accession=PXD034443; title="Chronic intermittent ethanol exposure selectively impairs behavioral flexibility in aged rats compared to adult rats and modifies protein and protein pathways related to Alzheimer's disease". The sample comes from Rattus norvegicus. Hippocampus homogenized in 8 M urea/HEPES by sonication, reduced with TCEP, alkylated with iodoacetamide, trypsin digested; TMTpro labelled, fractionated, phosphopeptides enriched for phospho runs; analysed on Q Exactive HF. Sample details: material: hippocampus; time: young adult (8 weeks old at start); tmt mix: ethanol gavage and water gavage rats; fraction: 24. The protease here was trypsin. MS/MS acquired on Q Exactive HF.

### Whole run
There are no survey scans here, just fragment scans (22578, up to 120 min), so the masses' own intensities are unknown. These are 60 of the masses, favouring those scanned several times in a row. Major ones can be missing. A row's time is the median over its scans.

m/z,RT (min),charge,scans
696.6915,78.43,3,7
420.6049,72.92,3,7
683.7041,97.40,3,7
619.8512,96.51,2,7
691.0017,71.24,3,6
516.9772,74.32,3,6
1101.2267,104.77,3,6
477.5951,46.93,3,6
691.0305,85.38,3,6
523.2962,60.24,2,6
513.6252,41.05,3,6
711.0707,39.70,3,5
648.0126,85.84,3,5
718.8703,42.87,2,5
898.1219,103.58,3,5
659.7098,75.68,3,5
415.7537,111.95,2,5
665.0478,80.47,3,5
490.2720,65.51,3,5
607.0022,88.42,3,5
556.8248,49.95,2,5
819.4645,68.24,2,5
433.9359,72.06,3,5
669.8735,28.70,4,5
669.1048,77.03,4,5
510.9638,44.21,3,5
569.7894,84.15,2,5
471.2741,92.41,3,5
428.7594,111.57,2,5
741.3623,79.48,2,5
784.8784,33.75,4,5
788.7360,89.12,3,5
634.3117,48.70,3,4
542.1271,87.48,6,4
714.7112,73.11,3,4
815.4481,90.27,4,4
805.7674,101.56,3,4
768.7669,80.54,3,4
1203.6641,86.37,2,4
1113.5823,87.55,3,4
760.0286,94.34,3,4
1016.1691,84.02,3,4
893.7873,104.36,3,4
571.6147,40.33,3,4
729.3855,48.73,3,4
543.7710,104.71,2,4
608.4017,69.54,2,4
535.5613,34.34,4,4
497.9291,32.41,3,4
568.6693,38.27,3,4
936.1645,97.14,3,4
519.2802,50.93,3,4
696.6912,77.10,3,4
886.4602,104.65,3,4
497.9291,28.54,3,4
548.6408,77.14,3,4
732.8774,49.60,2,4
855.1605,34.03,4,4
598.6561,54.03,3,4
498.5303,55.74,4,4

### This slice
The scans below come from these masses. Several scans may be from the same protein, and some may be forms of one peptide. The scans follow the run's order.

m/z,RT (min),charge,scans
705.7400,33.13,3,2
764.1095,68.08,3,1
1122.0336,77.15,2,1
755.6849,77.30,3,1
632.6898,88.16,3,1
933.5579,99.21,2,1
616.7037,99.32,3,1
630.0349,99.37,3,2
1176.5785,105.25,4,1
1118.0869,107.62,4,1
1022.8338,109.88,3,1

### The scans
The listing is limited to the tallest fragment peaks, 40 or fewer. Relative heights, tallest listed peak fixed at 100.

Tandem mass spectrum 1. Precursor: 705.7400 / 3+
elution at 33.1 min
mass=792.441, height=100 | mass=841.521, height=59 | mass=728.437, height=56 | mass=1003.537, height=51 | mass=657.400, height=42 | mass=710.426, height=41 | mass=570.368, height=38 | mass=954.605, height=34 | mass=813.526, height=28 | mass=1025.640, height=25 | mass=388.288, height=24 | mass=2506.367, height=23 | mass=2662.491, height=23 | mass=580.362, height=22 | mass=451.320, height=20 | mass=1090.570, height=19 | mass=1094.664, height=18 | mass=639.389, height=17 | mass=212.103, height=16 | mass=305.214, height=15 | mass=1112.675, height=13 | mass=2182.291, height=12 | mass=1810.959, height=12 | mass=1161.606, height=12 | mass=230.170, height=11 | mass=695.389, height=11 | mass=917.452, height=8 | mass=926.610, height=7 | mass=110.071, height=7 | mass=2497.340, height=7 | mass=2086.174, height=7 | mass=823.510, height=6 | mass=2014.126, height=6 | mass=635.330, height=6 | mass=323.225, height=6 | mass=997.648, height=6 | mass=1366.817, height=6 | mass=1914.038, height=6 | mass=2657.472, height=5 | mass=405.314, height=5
Identified fragments: 110.071 = Imm-H | 212.103 = int(PN) | 305.214 = intact tag | 405.314 = a1 | 451.320 = y1 | 570.368 = b2 | 580.362 = y2 | 639.389 = b3-H2O | 657.400 = b3 | 695.389 = y3 | 710.426 = b4-H2O | 728.437 = b4 | 792.441 = y4 | 813.526 = a5 | 823.510 = b5-H2O | 841.521 = b5 | 926.610 = a6 | 954.605 = b6 | 997.648 = a7 | 1003.537 = y6 | 1025.640 = b7 | 1090.570 = y7 | 1094.664 = b8-H2O | 1112.675 = b8 | 1161.606 = y8
Peptide candidates:
#1 K[+304.2071]HSAILASPNPDEK[+304.2071] | 99%
Source protein: Syntaxin-1A (Stx1a, P32851)

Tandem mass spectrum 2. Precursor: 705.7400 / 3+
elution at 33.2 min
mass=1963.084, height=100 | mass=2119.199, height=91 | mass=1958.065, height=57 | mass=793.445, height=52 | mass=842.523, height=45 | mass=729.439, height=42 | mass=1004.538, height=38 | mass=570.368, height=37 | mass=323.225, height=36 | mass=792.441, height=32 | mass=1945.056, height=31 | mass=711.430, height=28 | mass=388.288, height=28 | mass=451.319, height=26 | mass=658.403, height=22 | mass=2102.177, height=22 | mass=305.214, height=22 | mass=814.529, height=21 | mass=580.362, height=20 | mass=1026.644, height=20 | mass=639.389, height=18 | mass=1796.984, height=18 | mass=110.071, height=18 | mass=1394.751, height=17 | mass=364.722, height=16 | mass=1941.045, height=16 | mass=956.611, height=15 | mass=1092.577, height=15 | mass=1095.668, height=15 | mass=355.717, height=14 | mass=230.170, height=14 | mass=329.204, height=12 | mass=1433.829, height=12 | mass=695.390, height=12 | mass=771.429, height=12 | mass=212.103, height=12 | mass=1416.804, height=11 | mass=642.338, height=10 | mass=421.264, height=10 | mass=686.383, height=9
The same precursor as scan 1 and at about the same time. Shared peaks include that scan's b2, y1, y2, y3 and y4.
Identified fragments: 110.071 = Imm-H | 305.214 = intact tag | 329.204 = b3 2+ | 355.717 = b4-H2O 2+ | 364.722 = b4 2+ | 421.264 = b5 2+ | 451.319 = y1 | 570.368 = b2 | 580.362 = y2 | 639.389 = b3-H2O | 695.390 = y3 | 792.441 = y4
Peptide candidates:
#1 K[+304.2071]HSAILASPNPDEK[+304.2071] | 50%
#2 [+304.2071]-KHSAILASPNPDEK[+304.2071] | 45%
Positional isomers that this scan does not fully resolve.
Source protein: Syntaxin-1A (Stx1a, P32851)

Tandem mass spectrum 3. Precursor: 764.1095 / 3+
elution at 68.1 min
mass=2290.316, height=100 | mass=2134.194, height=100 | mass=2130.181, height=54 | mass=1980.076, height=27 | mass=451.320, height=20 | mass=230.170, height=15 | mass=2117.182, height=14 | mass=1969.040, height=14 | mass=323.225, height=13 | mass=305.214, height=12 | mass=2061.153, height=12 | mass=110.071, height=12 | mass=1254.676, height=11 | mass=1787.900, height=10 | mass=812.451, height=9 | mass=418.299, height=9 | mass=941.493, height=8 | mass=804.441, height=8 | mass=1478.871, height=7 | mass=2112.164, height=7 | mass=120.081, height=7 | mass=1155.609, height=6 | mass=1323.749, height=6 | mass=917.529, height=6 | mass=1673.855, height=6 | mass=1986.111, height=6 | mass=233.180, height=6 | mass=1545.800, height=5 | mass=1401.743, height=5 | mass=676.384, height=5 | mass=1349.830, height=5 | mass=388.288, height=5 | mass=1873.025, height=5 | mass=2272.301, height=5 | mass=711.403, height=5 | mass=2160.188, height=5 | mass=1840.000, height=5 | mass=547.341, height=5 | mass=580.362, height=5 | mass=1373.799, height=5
Identified fragments: 305.214 = intact tag | 418.299 = b1 | 451.320 = y1 | 547.341 = b2 | 580.362 = y2 | 676.384 = b3 | 711.403 = y3 | 804.441 = b4 | 812.451 = y4 | 917.529 = b5 | 941.493 = y5 | 1349.830 = b6 | 1373.799 = y6 | 1478.871 = b7 | 1840.000 = b10 | 1873.025 = y10 | 2290.316 = p
Peptide candidates:
#1 [+304.2071]-LEEQLK[+304.2071]ETMEK[+304.2071] | 99%
Source protein: GrpE protein homolog 1, mitochondrial (Grpel1, P97576)

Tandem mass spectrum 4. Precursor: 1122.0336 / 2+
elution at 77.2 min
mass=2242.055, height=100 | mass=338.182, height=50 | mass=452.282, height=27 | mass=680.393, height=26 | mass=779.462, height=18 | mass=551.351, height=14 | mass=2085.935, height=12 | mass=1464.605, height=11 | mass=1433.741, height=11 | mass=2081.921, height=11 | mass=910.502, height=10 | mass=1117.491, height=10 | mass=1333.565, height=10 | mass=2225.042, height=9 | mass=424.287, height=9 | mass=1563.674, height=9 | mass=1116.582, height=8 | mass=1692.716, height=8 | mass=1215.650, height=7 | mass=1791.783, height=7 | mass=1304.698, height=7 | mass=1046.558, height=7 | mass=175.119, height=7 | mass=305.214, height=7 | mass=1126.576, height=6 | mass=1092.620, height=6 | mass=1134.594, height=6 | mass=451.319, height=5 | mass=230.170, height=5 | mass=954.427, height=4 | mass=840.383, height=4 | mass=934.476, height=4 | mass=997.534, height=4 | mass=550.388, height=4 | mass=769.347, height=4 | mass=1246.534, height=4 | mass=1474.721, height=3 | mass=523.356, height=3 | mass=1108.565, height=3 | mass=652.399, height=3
Identified fragments: 175.119 = y1 | 305.214 = intact tag | 338.182 = y2 | 424.287 = a1 | 452.282 = b1 | 523.356 = a2 | 551.351 = b2 | 652.399 = a3 | 680.393 = b3 | 769.347 = y6 | 779.462 = b4 | 840.383 = y7 | 910.502 = b5 | 954.427 = y8 | 997.534 = b6 | 1108.565 = b7-H2O | 1117.491 = y9 | 1126.576 = b7 | 1246.534 = y10 | 1333.565 = y11 | 1464.605 = y12 | 1474.721 = b10 | 1563.674 = y13 | 1692.716 = y14 | 1791.783 = y15
Peptide candidates:
#1 [+304.2071]-FVEVMSEYNATQSDYR | 99%
Source protein: Syntaxin-1A (Stx1a, P32851)

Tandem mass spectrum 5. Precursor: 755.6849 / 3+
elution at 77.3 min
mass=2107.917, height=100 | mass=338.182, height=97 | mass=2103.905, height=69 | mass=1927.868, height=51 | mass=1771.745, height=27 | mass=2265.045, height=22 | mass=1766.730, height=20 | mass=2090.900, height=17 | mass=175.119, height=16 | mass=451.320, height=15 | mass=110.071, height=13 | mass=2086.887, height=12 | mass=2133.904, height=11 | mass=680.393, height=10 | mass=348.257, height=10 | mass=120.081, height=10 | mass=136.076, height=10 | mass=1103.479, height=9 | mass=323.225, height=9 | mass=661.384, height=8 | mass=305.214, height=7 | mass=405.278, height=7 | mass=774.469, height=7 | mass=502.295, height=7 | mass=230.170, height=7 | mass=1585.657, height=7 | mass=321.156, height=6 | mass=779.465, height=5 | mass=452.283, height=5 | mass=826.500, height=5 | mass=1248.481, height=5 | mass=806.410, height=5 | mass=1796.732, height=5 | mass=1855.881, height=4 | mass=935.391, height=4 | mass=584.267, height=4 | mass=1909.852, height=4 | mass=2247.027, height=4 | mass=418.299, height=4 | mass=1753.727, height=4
Identified fragments: 120.081 = Imm-F | 136.076 = Imm-Y | 175.119 = y1 | 305.214 = intact tag | 321.156 = y2-NH3 | 338.182 = y2 | 452.283 = b1 | 680.393 = b3 | 779.465 = b4 | 1585.657 = y13 | 1796.732 = y15-NH3 | 1909.852 = b14-H2O | 1927.868 = b14 | 2265.045 = p
Peptide candidates:
#1 [+304.2071]-FVEVMSEYNATQSDYR, carrying a sodium ion in place of a proton (+21.982 Da) at an undetermined site | 40%
Source protein: Syntaxin-1A (Stx1a, P32851), if the peptide is right

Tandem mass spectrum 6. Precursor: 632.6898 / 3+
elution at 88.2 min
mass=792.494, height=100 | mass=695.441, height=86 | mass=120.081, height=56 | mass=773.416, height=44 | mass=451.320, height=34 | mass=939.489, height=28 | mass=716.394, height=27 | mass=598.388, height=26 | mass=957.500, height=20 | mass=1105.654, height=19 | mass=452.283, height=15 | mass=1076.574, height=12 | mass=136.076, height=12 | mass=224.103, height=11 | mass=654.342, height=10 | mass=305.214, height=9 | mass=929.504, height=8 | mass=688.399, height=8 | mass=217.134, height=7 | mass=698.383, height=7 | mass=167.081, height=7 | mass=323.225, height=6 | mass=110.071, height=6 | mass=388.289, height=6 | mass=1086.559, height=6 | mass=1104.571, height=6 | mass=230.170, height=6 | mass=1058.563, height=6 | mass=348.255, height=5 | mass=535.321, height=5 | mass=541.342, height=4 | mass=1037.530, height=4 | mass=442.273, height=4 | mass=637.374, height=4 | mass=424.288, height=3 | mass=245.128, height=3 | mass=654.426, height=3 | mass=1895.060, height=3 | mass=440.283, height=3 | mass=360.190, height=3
Identified fragments: 120.081 = Imm-F | 136.076 = Imm-Y | 217.134 = int(FP-CO) | 245.128 = int(FP) | 305.214 = intact tag | 424.288 = a1 | 451.320 = y1 | 452.283 = b1 | 535.321 = b2-H2O | 598.388 = y2 | 688.399 = a3 | 695.441 = y3 | 698.383 = b3-H2O | 716.394 = b3 | 773.416 = b4 | 792.494 = y4 | 929.504 = a6 | 939.489 = b6-H2O | 957.500 = b6 | 1076.574 = a7 | 1086.559 = b7-H2O | 1104.571 = b7
Peptide candidates:
#1 [+304.2071]-FTYGPSFPPFK[+304.2071] | 99%
Source protein: Ral GTPase-activating protein subunit beta (Ralgapb, P86410)

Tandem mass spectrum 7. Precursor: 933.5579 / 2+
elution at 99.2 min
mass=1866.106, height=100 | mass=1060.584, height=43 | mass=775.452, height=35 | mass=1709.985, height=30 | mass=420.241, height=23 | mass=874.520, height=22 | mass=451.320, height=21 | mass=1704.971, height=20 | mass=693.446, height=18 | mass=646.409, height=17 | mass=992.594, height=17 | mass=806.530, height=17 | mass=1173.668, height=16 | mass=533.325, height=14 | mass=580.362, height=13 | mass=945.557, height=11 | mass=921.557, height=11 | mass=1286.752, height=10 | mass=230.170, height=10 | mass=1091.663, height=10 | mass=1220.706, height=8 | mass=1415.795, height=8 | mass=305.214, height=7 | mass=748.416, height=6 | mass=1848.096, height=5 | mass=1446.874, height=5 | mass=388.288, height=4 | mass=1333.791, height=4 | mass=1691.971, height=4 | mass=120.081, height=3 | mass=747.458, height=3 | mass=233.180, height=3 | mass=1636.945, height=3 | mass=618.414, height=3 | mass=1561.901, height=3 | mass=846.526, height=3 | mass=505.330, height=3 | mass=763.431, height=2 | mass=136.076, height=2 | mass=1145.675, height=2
Identified fragments: 305.214 = intact tag | 420.241 = b1 | 451.320 = y1 | 505.330 = a2 | 533.325 = b2 | 580.362 = y2 | 618.414 = a3 | 646.409 = b3 | 693.446 = y3 | 747.458 = a4 | 775.452 = b4 | 806.530 = y4 | 846.526 = a5 | 874.520 = b5 | 921.557 = y5 | 945.557 = b6 | 992.594 = y6 | 1060.584 = b7 | 1091.663 = y7 | 1145.675 = a8 | 1173.668 = b8 | 1220.706 = y8 | 1286.752 = b9 | 1333.791 = y9 | 1415.795 = b10 | 1446.874 = y10 | 1866.106 = p
Peptide candidates:
#1 [+304.2071]-DLLEVADILEK[+304.2071] | 99%
Source protein: GrpE protein homolog 1, mitochondrial (Grpel1, P97576)

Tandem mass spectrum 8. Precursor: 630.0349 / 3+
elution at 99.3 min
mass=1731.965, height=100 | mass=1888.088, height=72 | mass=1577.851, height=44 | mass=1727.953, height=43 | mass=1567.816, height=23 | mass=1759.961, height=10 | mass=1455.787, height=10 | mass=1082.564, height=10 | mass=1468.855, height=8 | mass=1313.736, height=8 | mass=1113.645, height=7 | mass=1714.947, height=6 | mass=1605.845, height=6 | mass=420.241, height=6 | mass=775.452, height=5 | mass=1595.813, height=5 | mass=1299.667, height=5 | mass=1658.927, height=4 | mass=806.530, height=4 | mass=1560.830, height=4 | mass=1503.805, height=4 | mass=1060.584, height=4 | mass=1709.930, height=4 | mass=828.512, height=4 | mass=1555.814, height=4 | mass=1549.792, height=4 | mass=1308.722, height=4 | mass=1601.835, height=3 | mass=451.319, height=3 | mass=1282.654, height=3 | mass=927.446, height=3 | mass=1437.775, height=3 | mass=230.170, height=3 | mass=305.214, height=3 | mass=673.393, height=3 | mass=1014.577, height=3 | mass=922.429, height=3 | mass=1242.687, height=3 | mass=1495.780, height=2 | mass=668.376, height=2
Identified fragments: 305.214 = intact tag | 420.241 = b1 | 451.319 = y1 | 775.452 = b4 | 806.530 = y4 | 1014.577 = y6 | 1082.564 = b7 | 1113.645 = y7 | 1242.687 = y8 | 1308.722 = b9 | 1437.775 = b10 | 1468.855 = y10 | 1888.088 = p
Peptide candidates:
#1 [+304.2071]-DLLEVADILEK[+304.2071], carrying a sodium ion in place of a proton (+21.982 Da) at an undetermined site | 40%
Source protein: GrpE protein homolog 1, mitochondrial (Grpel1, P97576), if the peptide is right

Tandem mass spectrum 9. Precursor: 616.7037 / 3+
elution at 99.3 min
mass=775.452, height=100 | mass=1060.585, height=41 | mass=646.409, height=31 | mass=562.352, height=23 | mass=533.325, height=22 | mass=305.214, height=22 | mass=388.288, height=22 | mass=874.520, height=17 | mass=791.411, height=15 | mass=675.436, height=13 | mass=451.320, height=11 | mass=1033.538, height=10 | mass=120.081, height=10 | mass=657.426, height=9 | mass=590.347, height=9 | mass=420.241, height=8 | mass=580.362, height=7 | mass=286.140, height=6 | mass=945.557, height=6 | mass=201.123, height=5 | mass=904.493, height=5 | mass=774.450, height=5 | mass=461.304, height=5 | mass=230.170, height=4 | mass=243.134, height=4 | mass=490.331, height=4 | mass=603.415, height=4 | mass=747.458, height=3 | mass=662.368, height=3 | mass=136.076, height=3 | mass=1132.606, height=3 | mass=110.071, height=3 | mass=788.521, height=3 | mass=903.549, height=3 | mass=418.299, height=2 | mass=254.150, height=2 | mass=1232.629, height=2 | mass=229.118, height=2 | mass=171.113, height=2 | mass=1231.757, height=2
Compared with scan 7, this peptide measures about 18.01 Da lighter. Recurring here: scan 7's b1, b2, b3, b4, b5, b6, b7 and y1. Moved by the same mass: scan 7's y2 to 562.352, y3 to 675.436, y4 to 788.521, y5 to 903.549.
Identified fragments: 171.113 = int(VA) | 201.123 = int(EV-CO) | 229.118 = int(EV) | 243.134 = int(LE) | 286.140 = int(VAD) | 305.214 = intact tag | 420.241 = b1 | 451.320 = y1 | 533.325 = b2 | 562.352 = y2 | 646.409 = b3 | 657.426 = y3-H2O | 675.436 = y3 | 747.458 = a4 | 775.452 = b4 | 788.521 = y4 | 874.520 = b5 | 903.549 = y5 | 945.557 = b6 | 1060.585 = b7
Peptide candidates:
#1 [+304.2071]-DLLEVADILE[-18.0106]K[+304.2071] | 80%
Source protein: GrpE protein homolog 1, mitochondrial (Grpel1, P97576), if the peptide is right

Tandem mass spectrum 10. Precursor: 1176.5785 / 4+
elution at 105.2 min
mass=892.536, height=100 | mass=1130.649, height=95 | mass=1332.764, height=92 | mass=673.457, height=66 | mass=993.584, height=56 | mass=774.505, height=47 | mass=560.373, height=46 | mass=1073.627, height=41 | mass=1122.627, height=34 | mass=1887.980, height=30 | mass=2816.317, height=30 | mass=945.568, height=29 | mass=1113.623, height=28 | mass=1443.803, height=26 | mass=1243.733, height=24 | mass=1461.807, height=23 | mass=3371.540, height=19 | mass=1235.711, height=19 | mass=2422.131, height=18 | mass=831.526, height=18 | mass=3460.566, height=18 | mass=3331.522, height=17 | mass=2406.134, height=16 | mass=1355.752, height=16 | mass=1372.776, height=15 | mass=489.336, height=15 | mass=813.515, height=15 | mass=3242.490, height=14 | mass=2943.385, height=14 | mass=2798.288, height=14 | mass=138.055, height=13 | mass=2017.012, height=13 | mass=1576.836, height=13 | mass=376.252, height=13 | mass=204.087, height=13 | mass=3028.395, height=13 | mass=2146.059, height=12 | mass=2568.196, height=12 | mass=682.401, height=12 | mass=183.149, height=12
Identified fragments: 376.252 = b1 | 489.336 = b2 | 560.373 = b3 | 673.457 = b4 | 682.401 = y6 | 774.505 = b5 | 813.515 = b6-H2O | 831.526 = b6 | 892.536 = y8 | 945.568 = b7 | 993.584 = y9 | 1073.627 = b8 | 1113.623 = b9-NH3 | 1122.627 = y10 | 1130.649 = b9 | 1235.711 = y11 | 1243.733 = b10 | 1332.764 = y12 | 1355.752 = b11-NH3 | 1372.776 = b11 | 1443.803 = b12 | 1461.807 = y13 | 1576.836 = y14 | 1887.980 = y17 | 2798.288 = b23-H2O | 2816.317 = b23 | 2943.385 = y25 | 3028.395 = b25 | 3242.490 = b27 | 3331.522 = y29 | 3371.540 = b28 | 3460.566 = y30
Peptide candidates:
#1 [+304.2071]-ALALTGNQGIEAAMDWLMEHEDDPDVDEPLETPLSHILGR | 99%
Source protein: UBX domain-containing protein 1 (Ubxn1, Q499N6)

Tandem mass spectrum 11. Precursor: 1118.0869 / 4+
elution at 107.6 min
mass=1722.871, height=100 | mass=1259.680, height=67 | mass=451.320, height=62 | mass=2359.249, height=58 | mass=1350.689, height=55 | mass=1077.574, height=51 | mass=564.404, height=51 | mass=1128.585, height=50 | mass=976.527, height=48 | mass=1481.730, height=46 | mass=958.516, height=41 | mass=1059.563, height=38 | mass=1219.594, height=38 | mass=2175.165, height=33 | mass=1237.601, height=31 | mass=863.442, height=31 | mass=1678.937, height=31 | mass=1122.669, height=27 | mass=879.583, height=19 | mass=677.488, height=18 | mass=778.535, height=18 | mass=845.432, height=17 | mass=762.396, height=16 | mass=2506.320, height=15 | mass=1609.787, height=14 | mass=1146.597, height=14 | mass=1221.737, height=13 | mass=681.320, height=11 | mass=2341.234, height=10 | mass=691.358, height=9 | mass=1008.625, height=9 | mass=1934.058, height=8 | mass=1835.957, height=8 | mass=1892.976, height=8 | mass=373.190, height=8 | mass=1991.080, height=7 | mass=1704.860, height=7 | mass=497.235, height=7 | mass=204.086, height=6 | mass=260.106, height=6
Identified fragments: 260.106 = int(MQ) | 373.190 = int(IMQ) | 451.320 = y1 | 497.235 = int(PSGPAS) | 564.404 = y2 | 677.488 = y3 | 691.358 = b4 | 762.396 = b5 | 778.535 = y4 | 845.432 = b6-H2O | 863.442 = b6 | 879.583 = y5 | 958.516 = b7-H2O | 976.527 = b7 | 1008.625 = y6 | 1059.563 = b8-H2O | 1077.574 = b8 | 1122.669 = y7 | 1219.594 = b9-H2O | 1221.737 = y8 | 1237.601 = b9 | 1350.689 = b10 | 1481.730 = b11 | 1609.787 = b12 | 1678.937 = y12 | 1704.860 = b13-H2O | 1722.871 = b13 | 1835.957 = b14 | 1892.976 = b15 | 1934.058 = y15 | 1991.080 = y16 | 2175.165 = y18 | 2341.234 = y20-H2O | 2359.249 = y20 | 2506.320 = y21
Peptide candidates:
#1 [+304.2071]-DAAEATLTC[+57.0215]IMQLLGAFPSPSGPASPC[+57.0215]SLVNETTLIK[+304.2071] | 99%
Source protein: Ral GTPase-activating protein subunit beta (Ralgapb, P86410)

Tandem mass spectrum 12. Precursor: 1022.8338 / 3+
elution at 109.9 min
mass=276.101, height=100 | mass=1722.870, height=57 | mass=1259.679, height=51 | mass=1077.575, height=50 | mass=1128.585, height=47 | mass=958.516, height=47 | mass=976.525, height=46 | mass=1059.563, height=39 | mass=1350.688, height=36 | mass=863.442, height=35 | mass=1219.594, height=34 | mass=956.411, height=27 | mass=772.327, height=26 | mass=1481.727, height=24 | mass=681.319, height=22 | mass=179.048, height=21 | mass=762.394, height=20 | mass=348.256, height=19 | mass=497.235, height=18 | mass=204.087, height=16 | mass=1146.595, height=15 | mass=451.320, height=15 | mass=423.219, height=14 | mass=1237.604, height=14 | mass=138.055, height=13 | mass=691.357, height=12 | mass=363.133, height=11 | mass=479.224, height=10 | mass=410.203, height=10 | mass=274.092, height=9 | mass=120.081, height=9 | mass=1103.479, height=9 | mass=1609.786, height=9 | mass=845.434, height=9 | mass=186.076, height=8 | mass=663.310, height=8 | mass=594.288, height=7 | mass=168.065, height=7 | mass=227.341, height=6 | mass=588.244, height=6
Relative to scan 11, the neutral mass is about 1402.84 Da lighter. Recurring here: scan 11's b6, b7, b8, b9, b10, b11, b12 and b13. Shifted by that mass: that scan's y12 to 276.101 (y2 here), y16 to 588.244 (y6 here), y18 to 772.327 (y8 here), y20 to 956.411 (y10 here), y21 to 1103.479 (y11 here).
Identified fragments: 120.081 = Imm-F | 179.048 = y1 | 276.101 = y2 | 363.133 = y3 | 410.203 = int(PSGPA) | 497.235 = int(PSGPAS) | 588.244 = y6 | 691.357 = b4 | 762.394 = b5 | 772.327 = y8 | 845.434 = b6-H2O | 863.442 = b6 | 956.411 = y10 | 958.516 = b7-H2O | 976.525 = b7 | 1059.563 = b8-H2O | 1077.575 = b8 | 1103.479 = y11 | 1219.594 = b9-H2O | 1237.604 = b9 | 1350.688 = b10 | 1481.727 = b11 | 1609.786 = b12 | 1722.870 = b13
Peptide candidates:
#1 [+304.2071]-DAAEATLTC[+57.0215]IMQLLGAFPSPSGPASPC[+57.0215] | 99%
Source protein: Ral GTPase-activating protein subunit beta (Ralgapb, P86410)

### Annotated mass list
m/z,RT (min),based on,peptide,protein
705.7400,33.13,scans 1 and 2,K[+304.2071]HSAILASPNPDEK[+304.2071],Stx1a
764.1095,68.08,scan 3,[+304.2071]-LEEQLK[+304.2071]ETMEK[+304.2071],Grpel1
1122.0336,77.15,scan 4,[+304.2071]-FVEVMSEYNATQSDYR,Stx1a
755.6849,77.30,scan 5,[+304.2071]-FVEVMSEYNATQSDYR + a sodium ion in place of a proton (+21.982 Da) (site open) (only a guess),"Stx1a, if the peptide is right"
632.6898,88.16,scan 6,[+304.2071]-FTYGPSFPPFK[+304.2071],Ralgapb
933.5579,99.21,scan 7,[+304.2071]-DLLEVADILEK[+304.2071],Grpel1
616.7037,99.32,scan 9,[+304.2071]-DLLEVADILE[-18.0106]K[+304.2071] (uncertain),"Grpel1, if the peptide is right"
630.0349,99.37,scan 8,[+304.2071]-DLLEVADILEK[+304.2071] with a sodium ion in place of a proton (+21.982 Da) (unlocalised) (only a guess),"Grpel1, if the peptide is right"
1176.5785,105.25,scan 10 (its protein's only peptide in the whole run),[+304.2071]-ALALTGNQGIEAAMDWLMEHEDDPDVDEPLETPLSHILGR,Ubxn1 (rests on one peptide)
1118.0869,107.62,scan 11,[+304.2071]-DAAEATLTC[+57.0215]IMQLLGAFPSPSGPASPC[+57.0215]SLVNETTLIK[+304.2071],Ralgapb
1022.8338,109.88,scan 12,[+304.2071]-DAAEATLTC[+57.0215]IMQLLGAFPSPSGPASPC[+57.0215],Ralgapb

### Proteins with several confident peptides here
- Scans 1, 2 and 4: 2 peptides of Syntaxin-1A (Stx1a, P32851). These scans cover residues 57-70 and 127-142 of its 288 residues. Scan 5 may belong here too.
- Scans 3 and 7: 2 peptides of GrpE protein homolog 1, mitochondrial (Grpel1, P97576). These scans cover residues 67-77 and 110-120 of its 217 residues. Scans 8 and 9 may belong here too.
- Scans 6, 11 and 12: 3 peptides of Ral GTPase-activating protein subunit beta (Ralgapb, P86410). These scans cover residues 251-261 and 886-922 of its 1484 residues.